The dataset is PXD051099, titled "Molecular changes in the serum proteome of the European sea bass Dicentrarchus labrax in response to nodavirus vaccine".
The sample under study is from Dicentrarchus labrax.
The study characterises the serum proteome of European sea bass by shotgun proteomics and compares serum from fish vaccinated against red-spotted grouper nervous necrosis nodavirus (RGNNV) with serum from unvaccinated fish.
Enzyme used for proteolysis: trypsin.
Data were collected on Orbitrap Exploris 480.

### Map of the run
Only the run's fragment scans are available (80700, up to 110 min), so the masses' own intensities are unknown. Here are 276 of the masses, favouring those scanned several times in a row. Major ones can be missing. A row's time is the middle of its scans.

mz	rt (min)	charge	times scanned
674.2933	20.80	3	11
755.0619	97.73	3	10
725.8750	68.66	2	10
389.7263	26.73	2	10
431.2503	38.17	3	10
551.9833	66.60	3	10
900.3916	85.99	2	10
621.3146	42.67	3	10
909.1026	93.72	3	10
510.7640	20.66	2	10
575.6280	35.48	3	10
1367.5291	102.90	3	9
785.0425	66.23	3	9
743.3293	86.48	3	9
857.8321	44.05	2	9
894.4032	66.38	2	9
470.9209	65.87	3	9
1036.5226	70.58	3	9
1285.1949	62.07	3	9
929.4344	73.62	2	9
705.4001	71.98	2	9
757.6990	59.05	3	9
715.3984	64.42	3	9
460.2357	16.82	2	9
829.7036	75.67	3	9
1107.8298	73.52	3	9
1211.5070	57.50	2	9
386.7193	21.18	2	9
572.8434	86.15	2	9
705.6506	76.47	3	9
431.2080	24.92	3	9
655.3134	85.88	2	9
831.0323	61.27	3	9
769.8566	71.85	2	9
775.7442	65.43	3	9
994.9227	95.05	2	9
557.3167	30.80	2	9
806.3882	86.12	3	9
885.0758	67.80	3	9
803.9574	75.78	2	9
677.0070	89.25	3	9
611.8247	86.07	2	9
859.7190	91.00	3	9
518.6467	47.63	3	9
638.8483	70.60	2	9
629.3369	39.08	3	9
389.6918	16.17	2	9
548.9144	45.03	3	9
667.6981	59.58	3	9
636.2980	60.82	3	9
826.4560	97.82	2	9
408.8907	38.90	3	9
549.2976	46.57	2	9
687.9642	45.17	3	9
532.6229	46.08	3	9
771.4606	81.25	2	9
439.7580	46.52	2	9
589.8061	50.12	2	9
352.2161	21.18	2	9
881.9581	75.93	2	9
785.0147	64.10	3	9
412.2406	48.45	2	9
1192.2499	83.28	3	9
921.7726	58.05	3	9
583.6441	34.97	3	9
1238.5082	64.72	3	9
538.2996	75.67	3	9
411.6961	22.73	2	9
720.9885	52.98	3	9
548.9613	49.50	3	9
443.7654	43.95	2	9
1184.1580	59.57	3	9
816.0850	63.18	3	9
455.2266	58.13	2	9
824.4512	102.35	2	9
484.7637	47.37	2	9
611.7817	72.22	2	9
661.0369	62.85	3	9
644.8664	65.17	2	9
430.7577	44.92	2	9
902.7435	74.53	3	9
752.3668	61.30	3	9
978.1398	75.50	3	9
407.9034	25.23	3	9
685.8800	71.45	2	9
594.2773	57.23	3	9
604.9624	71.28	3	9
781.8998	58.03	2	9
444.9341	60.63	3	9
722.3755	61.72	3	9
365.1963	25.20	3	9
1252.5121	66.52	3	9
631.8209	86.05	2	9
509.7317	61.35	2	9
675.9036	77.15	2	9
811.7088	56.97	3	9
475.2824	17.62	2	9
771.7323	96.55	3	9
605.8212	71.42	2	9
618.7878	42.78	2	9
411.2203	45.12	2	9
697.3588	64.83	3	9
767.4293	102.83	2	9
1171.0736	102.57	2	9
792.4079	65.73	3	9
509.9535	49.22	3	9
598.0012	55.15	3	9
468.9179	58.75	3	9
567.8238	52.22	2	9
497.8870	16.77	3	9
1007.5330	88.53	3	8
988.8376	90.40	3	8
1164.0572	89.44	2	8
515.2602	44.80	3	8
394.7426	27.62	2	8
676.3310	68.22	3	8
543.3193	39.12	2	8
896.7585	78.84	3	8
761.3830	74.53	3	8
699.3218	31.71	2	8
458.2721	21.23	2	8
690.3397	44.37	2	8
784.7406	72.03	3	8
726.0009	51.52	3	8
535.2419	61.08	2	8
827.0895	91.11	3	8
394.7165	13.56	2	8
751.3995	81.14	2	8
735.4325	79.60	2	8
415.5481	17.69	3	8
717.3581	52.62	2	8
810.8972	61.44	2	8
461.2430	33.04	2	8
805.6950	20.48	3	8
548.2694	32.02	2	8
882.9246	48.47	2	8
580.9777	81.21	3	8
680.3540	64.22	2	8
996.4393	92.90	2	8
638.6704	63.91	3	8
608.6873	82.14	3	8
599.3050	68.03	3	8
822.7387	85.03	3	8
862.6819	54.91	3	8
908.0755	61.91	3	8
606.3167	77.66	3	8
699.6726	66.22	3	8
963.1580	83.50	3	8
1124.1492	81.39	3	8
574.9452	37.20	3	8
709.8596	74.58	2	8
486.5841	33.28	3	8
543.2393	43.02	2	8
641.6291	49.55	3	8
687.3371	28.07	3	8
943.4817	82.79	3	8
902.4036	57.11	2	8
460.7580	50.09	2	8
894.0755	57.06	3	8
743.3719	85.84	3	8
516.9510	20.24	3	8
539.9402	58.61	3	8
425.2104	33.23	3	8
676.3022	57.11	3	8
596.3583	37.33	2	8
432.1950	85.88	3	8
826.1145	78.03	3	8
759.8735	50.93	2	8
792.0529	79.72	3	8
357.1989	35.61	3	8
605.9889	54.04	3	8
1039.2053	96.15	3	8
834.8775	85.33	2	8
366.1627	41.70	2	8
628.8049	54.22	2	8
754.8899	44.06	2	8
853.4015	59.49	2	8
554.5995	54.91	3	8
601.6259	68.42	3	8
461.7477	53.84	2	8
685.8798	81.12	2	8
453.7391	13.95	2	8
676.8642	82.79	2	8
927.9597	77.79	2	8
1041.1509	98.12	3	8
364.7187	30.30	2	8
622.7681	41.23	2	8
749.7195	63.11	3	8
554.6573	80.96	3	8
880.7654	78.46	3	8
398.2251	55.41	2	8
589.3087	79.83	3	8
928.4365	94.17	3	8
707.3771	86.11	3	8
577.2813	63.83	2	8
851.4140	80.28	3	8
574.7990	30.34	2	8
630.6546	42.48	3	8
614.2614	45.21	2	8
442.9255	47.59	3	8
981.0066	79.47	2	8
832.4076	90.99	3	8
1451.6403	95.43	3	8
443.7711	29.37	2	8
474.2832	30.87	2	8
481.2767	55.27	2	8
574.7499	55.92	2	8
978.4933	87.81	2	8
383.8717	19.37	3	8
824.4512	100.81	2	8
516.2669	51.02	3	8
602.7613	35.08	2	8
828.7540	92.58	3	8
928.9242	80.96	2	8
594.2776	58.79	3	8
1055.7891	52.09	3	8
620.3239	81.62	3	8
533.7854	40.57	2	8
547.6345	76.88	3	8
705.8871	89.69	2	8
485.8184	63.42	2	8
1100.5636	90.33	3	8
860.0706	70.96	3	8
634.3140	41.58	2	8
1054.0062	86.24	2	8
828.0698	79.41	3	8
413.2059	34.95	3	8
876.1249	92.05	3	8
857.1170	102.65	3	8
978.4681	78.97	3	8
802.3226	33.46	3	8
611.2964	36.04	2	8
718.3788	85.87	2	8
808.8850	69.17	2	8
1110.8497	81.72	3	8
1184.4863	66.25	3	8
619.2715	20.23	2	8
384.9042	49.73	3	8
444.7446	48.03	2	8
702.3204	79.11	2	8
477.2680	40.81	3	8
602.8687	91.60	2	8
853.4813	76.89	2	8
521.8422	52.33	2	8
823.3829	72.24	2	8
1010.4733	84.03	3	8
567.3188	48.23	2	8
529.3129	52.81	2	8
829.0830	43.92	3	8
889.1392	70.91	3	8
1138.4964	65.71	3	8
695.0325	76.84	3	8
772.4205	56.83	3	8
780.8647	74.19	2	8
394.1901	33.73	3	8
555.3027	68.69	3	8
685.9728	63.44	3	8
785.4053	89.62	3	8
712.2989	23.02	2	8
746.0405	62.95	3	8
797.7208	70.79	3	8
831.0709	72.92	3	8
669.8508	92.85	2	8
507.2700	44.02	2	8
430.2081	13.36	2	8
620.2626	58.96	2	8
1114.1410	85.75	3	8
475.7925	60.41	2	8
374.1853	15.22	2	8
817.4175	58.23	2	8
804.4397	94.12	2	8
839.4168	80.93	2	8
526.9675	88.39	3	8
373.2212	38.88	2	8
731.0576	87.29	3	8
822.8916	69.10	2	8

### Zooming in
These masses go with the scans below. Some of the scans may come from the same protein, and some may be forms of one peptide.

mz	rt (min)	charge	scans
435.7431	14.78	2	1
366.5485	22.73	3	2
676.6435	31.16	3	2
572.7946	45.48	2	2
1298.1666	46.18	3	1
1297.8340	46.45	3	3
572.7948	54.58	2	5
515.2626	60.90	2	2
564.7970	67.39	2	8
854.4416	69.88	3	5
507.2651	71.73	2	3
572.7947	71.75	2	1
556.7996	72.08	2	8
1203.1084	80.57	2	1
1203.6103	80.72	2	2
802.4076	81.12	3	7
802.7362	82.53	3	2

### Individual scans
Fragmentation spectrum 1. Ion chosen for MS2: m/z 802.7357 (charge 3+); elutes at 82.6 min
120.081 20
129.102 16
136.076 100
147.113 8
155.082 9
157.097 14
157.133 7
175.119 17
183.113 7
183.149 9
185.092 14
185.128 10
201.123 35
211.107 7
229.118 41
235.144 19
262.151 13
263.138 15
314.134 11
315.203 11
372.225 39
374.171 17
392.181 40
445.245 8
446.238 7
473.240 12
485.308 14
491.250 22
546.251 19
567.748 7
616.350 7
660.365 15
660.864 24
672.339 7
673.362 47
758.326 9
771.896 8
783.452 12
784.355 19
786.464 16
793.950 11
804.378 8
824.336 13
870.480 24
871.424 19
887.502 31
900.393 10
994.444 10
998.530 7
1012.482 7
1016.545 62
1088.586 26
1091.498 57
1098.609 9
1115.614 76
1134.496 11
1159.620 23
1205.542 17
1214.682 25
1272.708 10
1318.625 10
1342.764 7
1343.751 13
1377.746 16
Explained peaks:
m/z 175.12: y1
m/z 783.45: y7
m/z 870.48: y8
m/z 1088.59: y10
m/z 1159.62: y11
m/z 1272.71: y12
m/z 1343.75: y13
m/z 185.09: b2
m/z 314.13: b3
m/z 900.39: b9
m/z 1134.50: b11
m/z 1318.63: b13
m/z 157.10: a2
m/z 120.08: immonium F
m/z 136.08: immonium Y
Suggested sequence: SPQ(deam)AGSEELYALAAFSGTHTIVR
Assignment confidence: 90%
Protein: Biotinidase (A0A8C4ELY3)

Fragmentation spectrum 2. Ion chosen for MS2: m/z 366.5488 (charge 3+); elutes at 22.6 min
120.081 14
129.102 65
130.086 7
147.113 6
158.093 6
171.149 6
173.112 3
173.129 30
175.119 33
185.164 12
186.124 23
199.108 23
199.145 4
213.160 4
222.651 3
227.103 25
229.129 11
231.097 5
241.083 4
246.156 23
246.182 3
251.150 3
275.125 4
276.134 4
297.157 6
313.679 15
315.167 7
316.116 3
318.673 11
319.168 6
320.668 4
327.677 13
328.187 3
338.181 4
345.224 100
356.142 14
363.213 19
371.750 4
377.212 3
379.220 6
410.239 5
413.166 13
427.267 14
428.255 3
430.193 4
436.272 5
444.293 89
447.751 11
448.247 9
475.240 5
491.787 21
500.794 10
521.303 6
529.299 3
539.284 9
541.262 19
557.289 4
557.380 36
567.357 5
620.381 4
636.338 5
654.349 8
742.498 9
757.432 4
Explained peaks:
m/z 175.12: y1
m/z 246.16: y2
m/z 345.22: y3
m/z 444.29: y4
m/z 222.65: y4++
m/z 557.38: y5
m/z 742.50: y7
m/z 371.75: y7++
m/z 436.27: y8++
m/z 500.79: y9++
m/z 227.10: b2
m/z 356.14: b3
m/z 413.17: b4
m/z 541.26: b5
m/z 654.35: b6
m/z 327.68: b6++
m/z 377.21: b7++
m/z 158.09: y1-NH3
m/z 229.13: y2-NH3
m/z 427.27: y4-NH3
m/z 491.79: y9-H2O++
m/z 636.34: b6-H2O
m/z 318.67: b6-H2O++
m/z 199.11: a2
m/z 171.15: int VV-CO
m/z 185.16: int LV-CO
m/z 186.12: int GK
m/z 199.15: int VV
m/z 213.16: int LV
m/z 297.16: int EGK-H2O
m/z 315.17: int EGK
m/z 316.12: int EEG
Suggested sequence: PEEGKLVVAR
Assignment confidence: 99%
Protein: Biotinidase (A0A8C4ELY3)

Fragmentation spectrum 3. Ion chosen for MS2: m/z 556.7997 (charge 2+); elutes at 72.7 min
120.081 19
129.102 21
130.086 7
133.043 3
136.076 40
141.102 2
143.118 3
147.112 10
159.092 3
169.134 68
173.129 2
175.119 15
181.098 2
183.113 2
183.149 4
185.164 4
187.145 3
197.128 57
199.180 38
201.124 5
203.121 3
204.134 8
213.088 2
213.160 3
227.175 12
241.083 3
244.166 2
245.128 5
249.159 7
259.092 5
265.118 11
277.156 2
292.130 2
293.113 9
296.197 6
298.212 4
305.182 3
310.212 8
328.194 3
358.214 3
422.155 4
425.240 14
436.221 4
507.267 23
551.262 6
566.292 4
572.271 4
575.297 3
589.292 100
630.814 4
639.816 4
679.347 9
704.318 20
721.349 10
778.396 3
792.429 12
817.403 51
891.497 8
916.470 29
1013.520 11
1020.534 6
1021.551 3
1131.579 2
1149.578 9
Explained peaks:
m/z 175.12: y1
m/z 589.29: y4
m/z 704.32: y5
m/z 817.40: y6
m/z 916.47: y7
m/z 1013.52: y8
m/z 507.27: y8++
m/z 197.13: b2
m/z 296.20: b3
m/z 169.13: a2
m/z 185.16: int VL-CO
m/z 213.09: int DP
m/z 213.16: int VL
m/z 310.21: int PVL
m/z 425.24: int PVLD
m/z 159.09: immonium W
Suggested sequence: VPVLDPMWR
Assignment confidence: 99%
Protein: Biotinidase (A0A8C4ELY3)

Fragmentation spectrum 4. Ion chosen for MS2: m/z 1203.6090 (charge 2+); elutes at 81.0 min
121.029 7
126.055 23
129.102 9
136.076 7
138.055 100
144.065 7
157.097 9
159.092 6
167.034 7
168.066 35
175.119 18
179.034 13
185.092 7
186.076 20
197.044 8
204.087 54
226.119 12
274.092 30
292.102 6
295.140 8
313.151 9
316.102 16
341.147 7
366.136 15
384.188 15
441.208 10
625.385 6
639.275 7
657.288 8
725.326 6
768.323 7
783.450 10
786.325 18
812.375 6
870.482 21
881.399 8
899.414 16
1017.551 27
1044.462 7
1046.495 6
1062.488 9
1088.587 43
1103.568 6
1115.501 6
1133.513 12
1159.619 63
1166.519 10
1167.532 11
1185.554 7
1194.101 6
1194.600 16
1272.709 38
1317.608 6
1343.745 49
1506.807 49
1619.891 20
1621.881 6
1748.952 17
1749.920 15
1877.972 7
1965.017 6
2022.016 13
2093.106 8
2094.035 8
Explained peaks:
m/z 175.12: y1
m/z 625.39: y5
m/z 783.45: y7
m/z 870.48: y8
m/z 1017.55: y9
m/z 1088.59: y10
m/z 1159.62: y11
m/z 1272.71: y12
m/z 1343.75: y13
m/z 1506.81: y14
m/z 1619.89: y15
m/z 1748.95: y16
m/z 1877.97: y17
m/z 1965.02: y18
m/z 2022.02: y19
m/z 185.09: b2
m/z 313.15: b3
m/z 384.19: b4
m/z 441.21: b5
m/z 657.29: b7
m/z 786.33: b8
m/z 899.41: b9
m/z 1062.49: b10
m/z 1133.51: b11
m/z 295.14: b3-H2O
m/z 639.28: b7-H2O
m/z 768.32: b8-H2O
m/z 881.40: b9-H2O
m/z 1044.46: b10-H2O
m/z 1115.50: b11-H2O
m/z 157.10: a2
m/z 1194.10: p-H2O++
m/z 1194.60: p-NH3++
m/z 226.12: int PQ
m/z 136.08: immonium Y
Suggested sequence: SPQAGSEELYALAAFSGTHTIVR selected as M+1
Assignment confidence: 99%
Protein: Biotinidase (A0A8C4ELY3)

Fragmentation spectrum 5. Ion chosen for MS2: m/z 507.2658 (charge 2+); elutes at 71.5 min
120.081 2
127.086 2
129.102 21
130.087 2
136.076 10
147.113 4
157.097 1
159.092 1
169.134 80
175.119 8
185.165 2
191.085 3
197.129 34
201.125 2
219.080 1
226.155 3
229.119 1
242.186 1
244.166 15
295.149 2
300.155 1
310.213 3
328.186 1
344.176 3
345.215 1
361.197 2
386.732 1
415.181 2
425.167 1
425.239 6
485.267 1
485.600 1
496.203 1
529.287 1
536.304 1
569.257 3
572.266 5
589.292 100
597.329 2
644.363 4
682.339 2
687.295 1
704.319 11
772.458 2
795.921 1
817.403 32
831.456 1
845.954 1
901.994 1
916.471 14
Relative to scan 3, this peptide measures about 99.07 Da lighter. Recurring here: scan 3's y1, y4, y5, y6 and y7. Shifted by that mass: scan 3's b3 to 197.13 (b2 here).
Explained peaks:
m/z 175.12: y1
m/z 361.20: y2
m/z 589.29: y4
m/z 295.15: y4++
m/z 704.32: y5
m/z 817.40: y6
m/z 916.47: y7
m/z 197.13: b2
m/z 310.21: b3
m/z 425.24: b4
m/z 572.27: y4-NH3
m/z 687.30: y5-NH3
m/z 169.13: a2
m/z 201.13: int LD-CO
m/z 229.12: int LD
m/z 328.19: int VLD
m/z 415.18: int PMW
m/z 159.09: immonium W
Suggested sequence: PVLDPMWR
Assignment confidence: 99%
Protein: Biotinidase (A0A8C4ELY3)

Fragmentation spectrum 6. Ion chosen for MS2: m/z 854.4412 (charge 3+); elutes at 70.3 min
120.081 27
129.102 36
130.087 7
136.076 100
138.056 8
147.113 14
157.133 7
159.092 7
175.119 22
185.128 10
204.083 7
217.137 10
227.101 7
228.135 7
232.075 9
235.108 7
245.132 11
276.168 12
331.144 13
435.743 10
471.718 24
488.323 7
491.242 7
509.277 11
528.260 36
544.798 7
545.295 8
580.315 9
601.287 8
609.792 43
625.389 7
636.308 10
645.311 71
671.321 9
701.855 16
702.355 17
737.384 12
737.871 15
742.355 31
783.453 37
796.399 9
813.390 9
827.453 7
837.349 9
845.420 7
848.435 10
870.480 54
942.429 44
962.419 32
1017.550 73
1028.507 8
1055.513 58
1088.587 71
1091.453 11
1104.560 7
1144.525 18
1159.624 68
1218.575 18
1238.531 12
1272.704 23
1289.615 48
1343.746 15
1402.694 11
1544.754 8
Relative to scan 1, the neutral mass is about 155.12 Da heavier. Shared peaks include scan 1's y1, y7, y8, y10, y11, y12 and y13. Moved by the same mass: scan 1's b9 to 1055.51 (b10 here), b11 to 1289.62 (b12 here).
Explained peaks:
m/z 175.12: y1
m/z 488.32: y4
m/z 783.45: y7
m/z 870.48: y8
m/z 435.74: y8++
m/z 1017.55: y9
m/z 509.28: y9++
m/z 1088.59: y10
m/z 544.80: y10++
m/z 1159.62: y11
m/z 580.32: y11++
m/z 1272.70: y12
m/z 1343.75: y13
m/z 813.39: b8
m/z 942.43: b9
m/z 471.72: b9++
m/z 1055.51: b10
m/z 528.26: b10++
m/z 1218.58: b11
m/z 609.79: b11++
m/z 1289.62: b12
m/z 645.31: b12++
m/z 1402.69: b13
m/z 701.86: b13++
m/z 636.31: b12-H2O++
m/z 1028.51: b20-H2O++
m/z 848.44: p-H2O+++
m/z 157.13: int AL-CO
m/z 185.13: int AL
m/z 235.11: int YA
m/z 120.08: immonium F
m/z 136.08: immonium Y
m/z 702.36: b13++ iso1
Suggested sequence: RSPQAGSEELYALAAFSGTHTIVR
Assignment confidence: 99%
Protein: Biotinidase (A0A8C4ELY3)

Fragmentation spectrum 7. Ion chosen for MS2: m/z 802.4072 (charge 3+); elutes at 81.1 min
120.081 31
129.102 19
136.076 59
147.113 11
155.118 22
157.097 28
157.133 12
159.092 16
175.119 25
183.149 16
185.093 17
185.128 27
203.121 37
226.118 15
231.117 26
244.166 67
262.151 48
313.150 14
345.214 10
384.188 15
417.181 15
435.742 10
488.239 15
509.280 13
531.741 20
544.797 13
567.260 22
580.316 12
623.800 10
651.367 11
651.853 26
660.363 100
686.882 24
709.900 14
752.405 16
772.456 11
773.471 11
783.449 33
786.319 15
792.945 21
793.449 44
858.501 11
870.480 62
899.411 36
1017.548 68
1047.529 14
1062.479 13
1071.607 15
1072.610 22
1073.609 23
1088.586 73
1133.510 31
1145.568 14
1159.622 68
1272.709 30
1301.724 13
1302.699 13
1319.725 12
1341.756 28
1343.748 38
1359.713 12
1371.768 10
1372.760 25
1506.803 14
Compared with scan 1, this peptide measures about 0.99 Da lighter. Shared peaks include scan 1's b2, y1, y7, y8, y10, y11, y12 and y13. Shifted by that mass: that scan's b3 to 313.15, b9 to 899.41, b11 to 1133.51.
Explained peaks:
m/z 175.12: y1
m/z 783.45: y7
m/z 870.48: y8
m/z 435.74: y8++
m/z 1017.55: y9
m/z 509.28: y9++
m/z 1088.59: y10
m/z 544.80: y10++
m/z 1159.62: y11
m/z 580.32: y11++
m/z 1272.71: y12
m/z 1343.75: y13
m/z 1506.80: y14
m/z 185.09: b2
m/z 313.15: b3
m/z 384.19: b4
m/z 786.32: b8
m/z 899.41: b9
m/z 1062.48: b10
m/z 1133.51: b11
m/z 157.10: a2
m/z 157.13: int AL-CO
m/z 185.13: int AL
m/z 226.12: int PQ
m/z 120.08: immonium F
m/z 136.08: immonium Y
Suggested sequence: SPQAGSEELYALAAFSGTHTIVR
Assignment confidence: 95%
Protein: Biotinidase (A0A8C4ELY3)

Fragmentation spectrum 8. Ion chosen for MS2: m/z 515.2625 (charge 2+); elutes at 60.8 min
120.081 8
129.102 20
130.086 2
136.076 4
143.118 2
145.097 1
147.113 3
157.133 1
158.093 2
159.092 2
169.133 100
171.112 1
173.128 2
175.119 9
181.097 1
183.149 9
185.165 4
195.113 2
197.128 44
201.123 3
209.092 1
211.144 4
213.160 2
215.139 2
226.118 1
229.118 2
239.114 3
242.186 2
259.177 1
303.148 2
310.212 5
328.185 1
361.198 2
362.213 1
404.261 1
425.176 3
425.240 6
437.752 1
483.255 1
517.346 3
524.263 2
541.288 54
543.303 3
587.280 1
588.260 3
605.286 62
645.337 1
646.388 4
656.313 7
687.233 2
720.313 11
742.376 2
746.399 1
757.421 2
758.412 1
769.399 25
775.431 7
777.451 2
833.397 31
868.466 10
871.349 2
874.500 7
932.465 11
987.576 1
Against scan 5, this peptide measures about 15.99 Da heavier. The peaks in common include that scan's b2, b3, b4, y1 and y2. Shifted by that mass, divided by the ion's charge: scan 5's y4 to 605.29, y4++ to 303.15, y5 to 720.31, y6 to 833.40, y7 to 932.47.
Explained peaks:
m/z 175.12: y1
m/z 361.20: y2
m/z 605.29: y4
m/z 303.15: y4++
m/z 720.31: y5
m/z 833.40: y6
m/z 932.47: y7
m/z 197.13: b2
m/z 310.21: b3
m/z 425.24: b4
m/z 158.09: y1-NH3
m/z 541.29: y4-CH4SO
m/z 587.28: y4-H2O
m/z 588.26: y4-NH3
m/z 656.31: y5-CH4SO
m/z 769.40: y6-CH4SO
m/z 868.47: y7-CH4SO
m/z 169.13: a2
m/z 185.17: int VL-CO
m/z 201.12: int LD-CO
m/z 213.16: int VL
m/z 229.12: int LD
m/z 328.19: int VLD
m/z 159.09: immonium W
Suggested sequence: PVLDPM(ox)WR
Assignment confidence: 95%
Protein: Biotinidase (A0A8C4ELY3)

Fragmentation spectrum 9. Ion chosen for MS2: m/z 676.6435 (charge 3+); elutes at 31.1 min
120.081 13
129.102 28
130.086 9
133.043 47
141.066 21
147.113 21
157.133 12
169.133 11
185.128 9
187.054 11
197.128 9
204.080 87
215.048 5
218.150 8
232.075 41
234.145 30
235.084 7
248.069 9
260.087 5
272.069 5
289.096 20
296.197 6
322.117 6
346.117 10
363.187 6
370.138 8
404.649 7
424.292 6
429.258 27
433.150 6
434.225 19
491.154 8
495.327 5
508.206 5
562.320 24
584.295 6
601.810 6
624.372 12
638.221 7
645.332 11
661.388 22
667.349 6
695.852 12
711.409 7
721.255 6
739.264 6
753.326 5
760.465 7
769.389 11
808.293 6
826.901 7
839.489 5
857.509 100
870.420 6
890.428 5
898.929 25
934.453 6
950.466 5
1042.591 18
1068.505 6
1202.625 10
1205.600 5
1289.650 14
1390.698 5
Explained peaks:
m/z 147.11: y1
m/z 234.15: y2
m/z 363.19: y3
m/z 434.23: y4
m/z 562.32: y5
m/z 661.39: y6
m/z 857.51: y8
m/z 429.26: y8++
m/z 1042.59: y10
m/z 1202.63: y11
m/z 601.81: y11++
m/z 1289.65: y12
m/z 645.33: y12++
m/z 1390.70: y13
m/z 695.85: y13++
m/z 769.39: y14++
m/z 826.90: y15++
m/z 870.42: y16++
m/z 898.93: y17++
m/z 934.45: y18++
m/z 232.08: b2
m/z 289.10: b3
m/z 491.15: b5
m/z 638.22: b6
m/z 129.10: y1-H2O
m/z 130.09: y1-NH3
m/z 721.26: b7-H2O
m/z 808.29: b8-H2O
m/z 133.04: a1
m/z 204.08: a2
m/z 169.13: int PV-CO
m/z 197.13: int PV
m/z 248.07: int SC(cam)
m/z 260.09: int GSD
m/z 296.20: int PVV
m/z 346.12: int C(cam)GQ
m/z 424.29: int PVVK
m/z 433.15: int SC(cam)GQ
m/z 495.33: int PVVKA
m/z 624.37: int PVVKAE
m/z 120.08: immonium F
Suggested sequence: C(cam)AGSDFTSC(cam)GQPVVKAESK
Assignment confidence: 99%
Protein: Biotinidase (A0A8C4ELY3)

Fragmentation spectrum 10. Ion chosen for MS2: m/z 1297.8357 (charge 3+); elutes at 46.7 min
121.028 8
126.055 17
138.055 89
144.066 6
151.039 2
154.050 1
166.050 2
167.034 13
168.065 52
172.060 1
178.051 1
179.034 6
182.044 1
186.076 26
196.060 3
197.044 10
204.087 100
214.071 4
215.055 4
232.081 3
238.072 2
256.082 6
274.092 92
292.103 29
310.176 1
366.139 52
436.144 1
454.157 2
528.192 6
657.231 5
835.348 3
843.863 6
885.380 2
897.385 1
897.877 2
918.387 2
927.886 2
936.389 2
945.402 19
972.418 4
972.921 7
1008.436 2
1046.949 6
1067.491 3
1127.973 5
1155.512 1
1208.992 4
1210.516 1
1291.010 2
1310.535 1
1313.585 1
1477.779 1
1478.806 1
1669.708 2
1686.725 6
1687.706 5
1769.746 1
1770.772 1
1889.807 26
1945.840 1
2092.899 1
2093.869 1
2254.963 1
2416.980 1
Explained peaks:
m/z 310.18: y2
m/z 1008.44: y7
m/z 1155.51: y8
m/z 1313.59: y10
m/z 138.06: oxonium HexNAc fragment
m/z 144.07: oxonium HexNAc fragment
m/z 168.07: oxonium HexNAc-2H2O
m/z 186.08: oxonium HexNAc-H2O
m/z 204.09: oxonium HexNAc
m/z 274.09: oxonium NeuAc-H2O
m/z 292.10: oxonium NeuAc
m/z 366.14: oxonium HexHexNAc
m/z 528.19: oxonium Hex2HexNAc
m/z 657.23: oxonium HexHexNAcNeuAc
m/z 843.86: Y0++
m/z 945.40: Y1++
m/z 1046.95: Y2++
m/z 1127.97: Y3++
m/z 1208.99: Y4++
m/z 1686.73: Y0
m/z 1889.81: Y1
m/z 2092.90: Y2
m/z 2254.96: Y3
m/z 2416.98: Y4
Suggested sequence: VC(cam)N(HexNAc4Hex5NeuAc2)GTFC(cam)C(cam)HLQYK
Assignment confidence: 90%
Protein: Biotinidase (A0A8C4ELY3)

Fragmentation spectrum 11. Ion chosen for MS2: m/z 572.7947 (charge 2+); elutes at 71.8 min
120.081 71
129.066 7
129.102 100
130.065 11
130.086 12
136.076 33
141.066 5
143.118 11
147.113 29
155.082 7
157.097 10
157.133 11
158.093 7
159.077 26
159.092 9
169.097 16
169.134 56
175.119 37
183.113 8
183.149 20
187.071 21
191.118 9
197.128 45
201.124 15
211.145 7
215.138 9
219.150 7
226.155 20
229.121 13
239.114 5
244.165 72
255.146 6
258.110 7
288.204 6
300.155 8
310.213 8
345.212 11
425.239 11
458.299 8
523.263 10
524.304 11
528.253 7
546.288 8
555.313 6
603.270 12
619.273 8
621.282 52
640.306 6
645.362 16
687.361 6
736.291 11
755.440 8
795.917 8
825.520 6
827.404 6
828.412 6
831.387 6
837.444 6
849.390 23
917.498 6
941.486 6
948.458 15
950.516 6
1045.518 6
Against scan 3, the neutral mass is about 31.99 Da heavier. Recurring here: that scan's b2 and y1. Moved by the same mass, divided by the ion's charge: that scan's y4 to 621.28, y6 to 849.39, y7 to 948.46, y8 to 1045.52, y8++ to 523.26.
Explained peaks:
m/z 175.12: y1
m/z 621.28: y4
m/z 849.39: y6
m/z 948.46: y7
m/z 1045.52: y8
m/z 523.26: y8++
m/z 197.13: b2
m/z 524.30: b5
m/z 158.09: y1-NH3
m/z 603.27: y4-H2O
m/z 831.39: y6-H2O
m/z 169.13: a2
m/z 310.21: int PVL
m/z 425.24: int PVLD
m/z 159.09: immonium W
Suggested sequence: VPVLDPM(ox)W(ox)R
Assignment confidence: 60%
Other contenders: VPVLDP(ox)M(ox)WR (prob. 5%); VPVLDP(ox)MW(ox)R (prob. 5%)
The site of the modification is ambiguous.
Protein: Biotinidase (A0A8C4ELY3), if the peptide is right

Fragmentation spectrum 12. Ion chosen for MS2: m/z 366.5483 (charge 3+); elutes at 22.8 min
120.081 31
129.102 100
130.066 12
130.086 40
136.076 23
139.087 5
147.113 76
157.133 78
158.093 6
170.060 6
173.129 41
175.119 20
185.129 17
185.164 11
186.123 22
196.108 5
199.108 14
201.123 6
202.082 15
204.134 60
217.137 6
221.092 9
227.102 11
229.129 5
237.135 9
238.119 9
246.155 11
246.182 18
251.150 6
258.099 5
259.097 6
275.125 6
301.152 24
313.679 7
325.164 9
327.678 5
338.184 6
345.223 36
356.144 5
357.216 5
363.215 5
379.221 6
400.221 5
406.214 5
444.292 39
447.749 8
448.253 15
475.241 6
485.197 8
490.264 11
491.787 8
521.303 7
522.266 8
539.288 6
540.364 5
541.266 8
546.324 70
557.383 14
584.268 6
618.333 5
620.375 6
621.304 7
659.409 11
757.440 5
The same precursor as scan 2 and at about the same time. The peaks in common include scan 2's b3, b5, b6++, y1, y2, y3, y4 and y5.
Explained peaks:
m/z 175.12: y1
m/z 246.16: y2
m/z 345.22: y3
m/z 444.29: y4
m/z 557.38: y5
m/z 227.10: b2
m/z 356.14: b3
m/z 541.27: b5
m/z 327.68: b6++
m/z 158.09: y1-NH3
m/z 229.13: y2-NH3
m/z 491.79: y9-H2O++
m/z 199.11: a2
Suggested sequence: PEEGKLVVAR
Assignment confidence: 99%
Protein: Biotinidase (A0A8C4ELY3)

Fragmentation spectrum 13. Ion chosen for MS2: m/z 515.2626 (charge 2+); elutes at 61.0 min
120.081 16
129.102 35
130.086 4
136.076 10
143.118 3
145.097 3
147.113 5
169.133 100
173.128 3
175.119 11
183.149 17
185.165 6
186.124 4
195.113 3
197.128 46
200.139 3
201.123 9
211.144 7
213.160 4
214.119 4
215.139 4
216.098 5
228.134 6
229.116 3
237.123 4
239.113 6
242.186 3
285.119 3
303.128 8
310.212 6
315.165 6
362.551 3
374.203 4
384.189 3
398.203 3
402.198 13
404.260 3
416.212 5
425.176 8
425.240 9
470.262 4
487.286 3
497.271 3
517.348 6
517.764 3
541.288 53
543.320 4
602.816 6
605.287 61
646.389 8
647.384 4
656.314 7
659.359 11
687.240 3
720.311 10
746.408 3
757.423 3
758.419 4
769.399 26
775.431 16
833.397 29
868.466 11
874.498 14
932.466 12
Same precursor as scan 8 and at about the same time. Recurring here: scan 8's b2, b3, b4, y1, y4, y5, y6 and y7.
Explained peaks:
m/z 175.12: y1
m/z 605.29: y4
m/z 720.31: y5
m/z 833.40: y6
m/z 932.47: y7
m/z 197.13: b2
m/z 310.21: b3
m/z 425.24: b4
m/z 541.29: y4-CH4SO
m/z 656.31: y5-CH4SO
m/z 769.40: y6-CH4SO
m/z 868.47: y7-CH4SO
m/z 169.13: a2
m/z 185.17: int VL-CO
m/z 213.16: int VL
Suggested sequence: PVLDPM(ox)WR
Assignment confidence: 75%
Other contenders: PVLDPMW(ox)R (prob. 20%)
The site of the modification is ambiguous.
Protein: Biotinidase (A0A8C4ELY3)

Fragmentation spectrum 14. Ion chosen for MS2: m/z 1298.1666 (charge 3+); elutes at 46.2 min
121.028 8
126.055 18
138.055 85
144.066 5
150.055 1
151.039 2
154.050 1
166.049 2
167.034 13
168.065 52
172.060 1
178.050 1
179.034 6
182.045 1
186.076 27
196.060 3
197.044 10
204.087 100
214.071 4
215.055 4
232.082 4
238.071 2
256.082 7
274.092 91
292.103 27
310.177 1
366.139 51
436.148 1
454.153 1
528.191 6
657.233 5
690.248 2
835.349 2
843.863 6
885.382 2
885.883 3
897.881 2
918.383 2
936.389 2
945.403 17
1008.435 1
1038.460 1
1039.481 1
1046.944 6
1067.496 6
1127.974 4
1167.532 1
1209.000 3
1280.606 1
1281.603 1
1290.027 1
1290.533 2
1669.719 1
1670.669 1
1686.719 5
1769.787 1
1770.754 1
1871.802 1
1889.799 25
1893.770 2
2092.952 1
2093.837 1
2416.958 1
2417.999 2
Explained peaks: none made
Suggested sequence: no confident match

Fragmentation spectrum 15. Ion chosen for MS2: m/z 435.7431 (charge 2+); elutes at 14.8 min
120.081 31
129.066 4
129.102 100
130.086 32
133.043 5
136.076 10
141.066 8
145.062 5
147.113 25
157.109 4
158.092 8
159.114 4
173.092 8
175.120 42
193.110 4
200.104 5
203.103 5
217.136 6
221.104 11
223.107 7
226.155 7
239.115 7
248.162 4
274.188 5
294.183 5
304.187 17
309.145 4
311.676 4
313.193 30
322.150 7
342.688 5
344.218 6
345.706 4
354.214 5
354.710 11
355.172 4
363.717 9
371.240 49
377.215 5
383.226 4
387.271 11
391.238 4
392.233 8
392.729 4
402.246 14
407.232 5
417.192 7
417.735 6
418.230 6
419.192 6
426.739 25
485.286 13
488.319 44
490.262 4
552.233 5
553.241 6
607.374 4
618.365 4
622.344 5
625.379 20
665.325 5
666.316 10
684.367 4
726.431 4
Explained peaks:
m/z 175.12: y1
m/z 274.19: y2
m/z 387.27: y3
m/z 488.32: y4
m/z 625.38: y5
m/z 313.19: y5++
m/z 726.43: y6
m/z 363.72: y6++
m/z 392.23: y7++
m/z 145.06: b2
m/z 157.11: y1-H2O
m/z 158.09: y1-NH3
m/z 607.37: y5-H2O
m/z 304.19: y5-H2O++
m/z 354.71: y6-H2O++
m/z 383.23: y7-H2O++
m/z 426.74: p-H2O++
Suggested sequence: SGTHTIVR
Assignment confidence: 99%
Protein: Biotinidase (A0A8C4ELY3)

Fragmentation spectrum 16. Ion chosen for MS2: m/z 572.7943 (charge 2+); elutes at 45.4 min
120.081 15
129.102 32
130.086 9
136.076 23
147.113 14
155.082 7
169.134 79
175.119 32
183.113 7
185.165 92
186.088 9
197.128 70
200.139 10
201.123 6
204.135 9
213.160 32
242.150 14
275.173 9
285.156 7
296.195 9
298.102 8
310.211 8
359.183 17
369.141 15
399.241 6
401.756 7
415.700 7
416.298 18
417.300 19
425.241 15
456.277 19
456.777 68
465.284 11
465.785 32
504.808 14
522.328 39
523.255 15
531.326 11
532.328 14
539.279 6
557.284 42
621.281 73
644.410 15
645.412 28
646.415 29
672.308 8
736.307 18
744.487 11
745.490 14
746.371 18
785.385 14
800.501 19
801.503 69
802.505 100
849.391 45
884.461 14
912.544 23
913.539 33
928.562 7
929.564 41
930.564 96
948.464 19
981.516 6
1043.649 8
Compared with scan 3, the neutral mass is about 31.99 Da heavier. Recurring here: that scan's b2, b3 and y1. Moved by the same mass, divided by the ion's charge: that scan's y4 to 621.28, y5 to 736.31, y6 to 849.39, y7 to 948.46, y8++ to 523.26.
Explained peaks:
m/z 175.12: y1
m/z 621.28: y4
m/z 736.31: y5
m/z 849.39: y6
m/z 948.46: y7
m/z 523.26: y8++
m/z 197.13: b2
m/z 296.20: b3
m/z 359.18: y2-H2O
m/z 557.28: y4-CH4SO
m/z 672.31: y5-CH4SO
m/z 884.46: y7-CH4SO
m/z 981.52: y8-CH4SO
m/z 169.13: a2
m/z 310.21: int PVL
m/z 425.24: int PVLD
Suggested sequence: VPVLDPM(ox)W(ox)R
Assignment confidence: 65%
Other contenders: VPVLDP(ox)M(ox)WR (prob. 5%)
The site of the modification is ambiguous.
Protein: Biotinidase (A0A8C4ELY3), if the peptide is right

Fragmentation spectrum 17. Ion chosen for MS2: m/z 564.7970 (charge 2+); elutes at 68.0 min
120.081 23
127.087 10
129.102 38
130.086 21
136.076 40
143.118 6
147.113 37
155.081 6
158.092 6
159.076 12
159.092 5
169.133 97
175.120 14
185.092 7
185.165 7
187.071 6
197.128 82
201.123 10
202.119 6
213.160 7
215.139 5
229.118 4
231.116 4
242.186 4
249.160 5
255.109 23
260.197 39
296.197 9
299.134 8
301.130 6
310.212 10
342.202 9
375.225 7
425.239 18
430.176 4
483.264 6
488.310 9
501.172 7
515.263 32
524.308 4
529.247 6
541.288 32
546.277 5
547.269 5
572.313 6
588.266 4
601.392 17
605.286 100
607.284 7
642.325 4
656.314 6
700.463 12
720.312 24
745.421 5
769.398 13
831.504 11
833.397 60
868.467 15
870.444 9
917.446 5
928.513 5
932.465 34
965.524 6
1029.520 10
Compared with scan 3, the neutral mass is about 15.99 Da heavier. Recurring here: scan 3's b2, b3 and y1. Moved by the same mass: that scan's y4 to 605.29, y5 to 720.31, y6 to 833.40, y7 to 932.47, y8 to 1029.52.
Explained peaks:
m/z 175.12: y1
m/z 605.29: y4
m/z 720.31: y5
m/z 833.40: y6
m/z 932.47: y7
m/z 1029.52: y8
m/z 515.26: y8++
m/z 197.13: b2
m/z 296.20: b3
m/z 524.31: b5
m/z 158.09: y1-NH3
m/z 541.29: y4-CH4SO
m/z 588.27: y4-NH3
m/z 656.31: y5-CH4SO
m/z 769.40: y6-CH4SO
m/z 868.47: y7-CH4SO
m/z 965.52: y8-CH4SO
m/z 483.26: y8-CH4SO++
m/z 169.13: a2
m/z 185.17: int VL-CO
m/z 201.12: int LD-CO
m/z 213.16: int VL
m/z 229.12: int LD
m/z 310.21: int PVL
m/z 425.24: int PVLD
m/z 159.09: immonium W
Suggested sequence: VPVLDPM(ox)WR
Assignment confidence: 99%
Protein: Biotinidase (A0A8C4ELY3)

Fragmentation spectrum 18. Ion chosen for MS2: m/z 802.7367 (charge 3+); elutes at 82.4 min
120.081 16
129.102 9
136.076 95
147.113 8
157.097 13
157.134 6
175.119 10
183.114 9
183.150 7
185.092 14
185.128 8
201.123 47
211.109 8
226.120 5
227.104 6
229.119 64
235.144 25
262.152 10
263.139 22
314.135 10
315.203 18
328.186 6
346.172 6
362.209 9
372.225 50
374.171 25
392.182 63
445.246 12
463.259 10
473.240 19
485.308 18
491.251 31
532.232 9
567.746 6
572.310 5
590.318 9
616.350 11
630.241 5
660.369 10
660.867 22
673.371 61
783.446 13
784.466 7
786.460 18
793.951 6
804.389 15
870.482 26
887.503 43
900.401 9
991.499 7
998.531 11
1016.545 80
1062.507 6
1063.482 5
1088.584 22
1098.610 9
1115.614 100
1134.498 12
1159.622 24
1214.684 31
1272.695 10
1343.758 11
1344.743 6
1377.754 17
The same precursor as scan 1 and at about the same time. The peaks in common include scan 1's b3, b9, b11, y1, y7, y8, y10 and y11.
Explained peaks:
m/z 175.12: y1
m/z 783.45: y7
m/z 870.48: y8
m/z 1088.58: y10
m/z 1159.62: y11
m/z 185.09: b2
m/z 314.14: b3
m/z 900.40: b9
m/z 1134.50: b11
m/z 157.10: a2
m/z 120.08: immonium F
m/z 136.08: immonium Y
Suggested sequence: SPQ(deam)AGSEELYALAAFSGTHTIVR
Assignment confidence: 90%
Protein: Biotinidase (A0A8C4ELY3)

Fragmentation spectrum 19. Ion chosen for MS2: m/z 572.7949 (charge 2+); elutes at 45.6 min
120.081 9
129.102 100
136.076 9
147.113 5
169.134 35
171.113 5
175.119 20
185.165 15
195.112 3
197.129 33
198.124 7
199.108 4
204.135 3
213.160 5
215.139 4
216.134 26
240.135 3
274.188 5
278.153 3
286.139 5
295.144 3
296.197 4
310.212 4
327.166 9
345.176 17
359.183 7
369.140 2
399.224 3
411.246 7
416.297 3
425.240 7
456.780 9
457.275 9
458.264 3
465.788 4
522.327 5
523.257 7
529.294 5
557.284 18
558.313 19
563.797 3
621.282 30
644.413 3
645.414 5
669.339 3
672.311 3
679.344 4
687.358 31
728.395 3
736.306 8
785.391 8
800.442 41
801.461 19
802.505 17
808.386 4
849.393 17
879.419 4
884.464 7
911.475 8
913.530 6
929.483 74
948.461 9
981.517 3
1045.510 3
Relative to scan 17, this peptide measures about 16.00 Da heavier. Shared peaks include that scan's b2, b3 and y1. Shifted by that mass: scan 17's y4 to 621.28, y5 to 736.31, y6 to 849.39, y7 to 948.46, y8 to 1045.51.
Explained peaks:
m/z 175.12: y1
m/z 621.28: y4
m/z 736.31: y5
m/z 849.39: y6
m/z 948.46: y7
m/z 1045.51: y8
m/z 523.26: y8++
m/z 197.13: b2
m/z 296.20: b3
m/z 359.18: y2-H2O
m/z 557.28: y4-CH4SO
m/z 672.31: y5-CH4SO
m/z 785.39: y6-CH4SO
m/z 884.46: y7-CH4SO
m/z 981.52: y8-CH4SO
m/z 169.13: a2
m/z 310.21: int PVL
m/z 425.24: int PVLD
Suggested sequence: VPVLDPM(ox)W(ox)R
Assignment confidence: 70%
Protein: Biotinidase (A0A8C4ELY3), if the peptide is right

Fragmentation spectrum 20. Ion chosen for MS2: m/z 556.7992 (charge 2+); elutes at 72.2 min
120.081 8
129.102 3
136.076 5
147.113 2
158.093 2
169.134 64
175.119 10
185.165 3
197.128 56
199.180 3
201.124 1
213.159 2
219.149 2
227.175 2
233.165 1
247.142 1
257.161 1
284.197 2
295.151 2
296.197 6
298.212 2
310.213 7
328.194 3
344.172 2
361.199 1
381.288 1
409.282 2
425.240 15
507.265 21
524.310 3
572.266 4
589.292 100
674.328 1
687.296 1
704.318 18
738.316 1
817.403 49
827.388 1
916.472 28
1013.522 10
The same precursor as scan 3. Shared peaks include that scan's b3, y1, y4, y5, y6, y7, y8 and y8++.
Explained peaks:
m/z 175.12: y1
m/z 361.20: y2
m/z 589.29: y4
m/z 295.15: y4++
m/z 704.32: y5
m/z 817.40: y6
m/z 916.47: y7
m/z 1013.52: y8
m/z 507.27: y8++
m/z 197.13: b2
m/z 296.20: b3
m/z 409.28: b4
m/z 524.31: b5
m/z 158.09: y1-NH3
m/z 344.17: y2-NH3
m/z 572.27: y4-NH3
m/z 687.30: y5-NH3
m/z 169.13: a2
m/z 381.29: a4
m/z 185.17: int VL-CO
m/z 213.16: int VL
m/z 310.21: int PVL
m/z 425.24: int PVLD
Suggested sequence: VPVLDPMWR
Assignment confidence: 99%
Protein: Biotinidase (A0A8C4ELY3)

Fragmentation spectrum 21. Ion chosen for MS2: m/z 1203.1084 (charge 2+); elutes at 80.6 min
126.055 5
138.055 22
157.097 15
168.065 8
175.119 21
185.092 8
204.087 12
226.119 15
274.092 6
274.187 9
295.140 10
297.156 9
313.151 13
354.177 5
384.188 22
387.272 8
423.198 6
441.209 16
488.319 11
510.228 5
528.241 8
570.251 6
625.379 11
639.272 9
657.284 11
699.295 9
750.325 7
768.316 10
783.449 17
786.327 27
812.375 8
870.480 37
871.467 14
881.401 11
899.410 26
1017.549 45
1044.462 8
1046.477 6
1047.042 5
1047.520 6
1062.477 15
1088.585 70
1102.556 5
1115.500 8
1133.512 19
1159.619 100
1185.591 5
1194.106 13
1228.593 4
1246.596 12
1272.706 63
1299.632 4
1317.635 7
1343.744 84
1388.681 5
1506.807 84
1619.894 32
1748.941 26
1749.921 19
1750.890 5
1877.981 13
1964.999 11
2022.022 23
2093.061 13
The same neutral mass as scan 7, in a different charge state. Recurring here: that scan's y7, y8, y9, y10, y11, y12, y13 and y14.
Explained peaks:
m/z 175.12: y1
m/z 274.19: y2
m/z 387.27: y3
m/z 488.32: y4
m/z 625.38: y5
m/z 783.45: y7
m/z 870.48: y8
m/z 1017.55: y9
m/z 1088.59: y10
m/z 1159.62: y11
m/z 1272.71: y12
m/z 1343.74: y13
m/z 1506.81: y14
m/z 1619.89: y15
m/z 1748.94: y16
m/z 1877.98: y17
m/z 1965.00: y18
m/z 2022.02: y19
m/z 2093.06: y20
m/z 1047.04: y20++
m/z 185.09: b2
m/z 313.15: b3
m/z 384.19: b4
m/z 441.21: b5
m/z 528.24: b6
m/z 657.28: b7
m/z 786.33: b8
m/z 899.41: b9
m/z 1062.48: b10
m/z 1133.51: b11
m/z 1246.60: b12
m/z 1317.64: b13
m/z 1388.68: b14
m/z 1102.56: y21-NH3++
m/z 295.14: b3-H2O
m/z 423.20: b5-H2O
m/z 510.23: b6-H2O
m/z 639.27: b7-H2O
m/z 768.32: b8-H2O
m/z 881.40: b9-H2O
m/z 1044.46: b10-H2O
m/z 1115.50: b11-H2O
m/z 1228.59: b12-H2O
m/z 1299.63: b13-H2O
m/z 157.10: a2
m/z 1194.11: p-H2O++
m/z 226.12: int PQ
m/z 297.16: int PQA
m/z 354.18: int PQAG
m/z 570.25: int PQAGSE
Suggested sequence: SPQAGSEELYALAAFSGTHTIVR
Assignment confidence: 99%
Protein: Biotinidase (A0A8C4ELY3)

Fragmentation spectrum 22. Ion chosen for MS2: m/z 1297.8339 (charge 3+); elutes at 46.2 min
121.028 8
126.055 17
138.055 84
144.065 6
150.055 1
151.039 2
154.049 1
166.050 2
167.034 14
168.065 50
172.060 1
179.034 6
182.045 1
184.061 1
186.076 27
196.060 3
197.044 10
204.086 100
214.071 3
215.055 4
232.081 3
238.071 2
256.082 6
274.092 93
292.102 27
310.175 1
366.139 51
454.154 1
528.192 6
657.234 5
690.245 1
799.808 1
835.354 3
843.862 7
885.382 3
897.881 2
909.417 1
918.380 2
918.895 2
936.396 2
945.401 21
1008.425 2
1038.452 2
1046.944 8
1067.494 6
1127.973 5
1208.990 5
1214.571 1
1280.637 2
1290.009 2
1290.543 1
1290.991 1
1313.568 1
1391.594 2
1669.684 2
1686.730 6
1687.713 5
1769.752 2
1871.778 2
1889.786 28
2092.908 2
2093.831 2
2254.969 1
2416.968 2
Explained peaks:
m/z 310.18: y2
m/z 1008.43: y7
m/z 1313.57: y10
m/z 138.06: oxonium HexNAc fragment
m/z 144.07: oxonium HexNAc fragment
m/z 168.07: oxonium HexNAc-2H2O
m/z 186.08: oxonium HexNAc-H2O
m/z 204.09: oxonium HexNAc
m/z 274.09: oxonium NeuAc-H2O
m/z 292.10: oxonium NeuAc
m/z 366.14: oxonium HexHexNAc
m/z 528.19: oxonium Hex2HexNAc
m/z 657.23: oxonium HexHexNAcNeuAc
m/z 843.86: Y0++
m/z 945.40: Y1++
m/z 1046.94: Y2++
m/z 1127.97: Y3++
m/z 1208.99: Y4++
m/z 1290.01: Y5++
m/z 1686.73: Y0
m/z 1889.79: Y1
m/z 2092.91: Y2
m/z 2254.97: Y3
m/z 2416.97: Y4
Suggested sequence: VC(cam)N(HexNAc4Hex5NeuAc2)GTFC(cam)C(cam)HLQYK
Assignment confidence: 90%
Protein: Biotinidase (A0A8C4ELY3)

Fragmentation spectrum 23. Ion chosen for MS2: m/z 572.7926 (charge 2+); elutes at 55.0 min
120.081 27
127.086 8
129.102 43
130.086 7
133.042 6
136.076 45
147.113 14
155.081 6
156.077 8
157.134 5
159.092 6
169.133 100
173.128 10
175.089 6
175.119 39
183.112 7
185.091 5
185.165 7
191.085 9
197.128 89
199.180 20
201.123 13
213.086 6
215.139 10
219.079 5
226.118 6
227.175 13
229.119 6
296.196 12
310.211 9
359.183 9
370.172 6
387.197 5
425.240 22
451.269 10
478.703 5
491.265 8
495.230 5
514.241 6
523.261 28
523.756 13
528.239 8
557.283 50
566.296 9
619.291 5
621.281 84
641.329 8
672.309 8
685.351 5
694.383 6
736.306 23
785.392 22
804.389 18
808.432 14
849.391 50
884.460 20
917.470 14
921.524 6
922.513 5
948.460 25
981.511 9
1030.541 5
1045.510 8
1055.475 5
Against scan 17, this peptide measures about 15.99 Da heavier. The peaks in common include that scan's b2, b3 and y1. Moved by the same mass: that scan's y4 to 621.28, y5 to 736.31, y6 to 849.39, y7 to 948.46, y8 to 1045.51.
Explained peaks:
m/z 175.12: y1
m/z 621.28: y4
m/z 736.31: y5
m/z 849.39: y6
m/z 948.46: y7
m/z 1045.51: y8
m/z 523.26: y8++
m/z 197.13: b2
m/z 296.20: b3
m/z 359.18: y2-H2O
m/z 557.28: y4-CH4SO
m/z 672.31: y5-CH4SO
m/z 785.39: y6-CH4SO
m/z 884.46: y7-CH4SO
m/z 981.51: y8-CH4SO
m/z 169.13: a2
m/z 185.09: int DP-CO
m/z 201.12: int LD-CO
m/z 213.09: int DP
m/z 229.12: int LD
m/z 310.21: int PVL
m/z 425.24: int PVLD
m/z 159.09: immonium W
Suggested sequence: VPVLDPM(ox)W(ox)R
Assignment confidence: 65%
Protein: Biotinidase (A0A8C4ELY3), if the peptide is right

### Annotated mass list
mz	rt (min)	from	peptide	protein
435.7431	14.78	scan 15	SGTHTIVR	Biotinidase (A0A8C4ELY3)
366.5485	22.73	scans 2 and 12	PEEGKLVVAR	Biotinidase (A0A8C4ELY3)
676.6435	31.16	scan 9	C(cam)AGSDFTSC(cam)GQPVVKAESK	Biotinidase (A0A8C4ELY3)
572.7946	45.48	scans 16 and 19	VPVLDPM(ox)W(ox)R (uncertain)	Biotinidase (A0A8C4ELY3), if the peptide is right
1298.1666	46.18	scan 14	unknown	-
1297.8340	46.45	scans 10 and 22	VC(cam)N(HexNAc4Hex5NeuAc2)GTFC(cam)C(cam)HLQYK	Biotinidase (A0A8C4ELY3)
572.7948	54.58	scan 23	VPVLDPM(ox)W(ox)R (uncertain)	Biotinidase (A0A8C4ELY3), if the peptide is right
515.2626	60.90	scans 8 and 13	PVLDPM(ox)WR	Biotinidase (A0A8C4ELY3)
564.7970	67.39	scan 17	VPVLDPM(ox)WR	Biotinidase (A0A8C4ELY3)
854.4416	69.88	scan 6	RSPQAGSEELYALAAFSGTHTIVR	Biotinidase (A0A8C4ELY3)
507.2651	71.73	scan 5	PVLDPMWR	Biotinidase (A0A8C4ELY3)
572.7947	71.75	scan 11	VPVLDPM(ox)W(ox)R (uncertain)	Biotinidase (A0A8C4ELY3), if the peptide is right
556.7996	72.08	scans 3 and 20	VPVLDPMWR	Biotinidase (A0A8C4ELY3)
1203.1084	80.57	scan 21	SPQAGSEELYALAAFSGTHTIVR	Biotinidase (A0A8C4ELY3)
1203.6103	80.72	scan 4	SPQAGSEELYALAAFSGTHTIVR selected as M+1	Biotinidase (A0A8C4ELY3)
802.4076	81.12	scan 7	SPQAGSEELYALAAFSGTHTIVR	Biotinidase (A0A8C4ELY3)
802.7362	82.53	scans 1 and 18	SPQ(deam)AGSEELYALAAFSGTHTIVR	Biotinidase (A0A8C4ELY3)

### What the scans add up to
- Scans 1, 2, 3, 4, 5, 6, 7, 8, 9, 10, 12, 13, 15, 17, 18, 20, 21 and 22: 8 peptides of Biotinidase (A0A8C4ELY3). These scans cover residues 320-338, 402-438 and 450-468 of its 537 residues. Scans 11, 16, 19 and 23 may belong here too.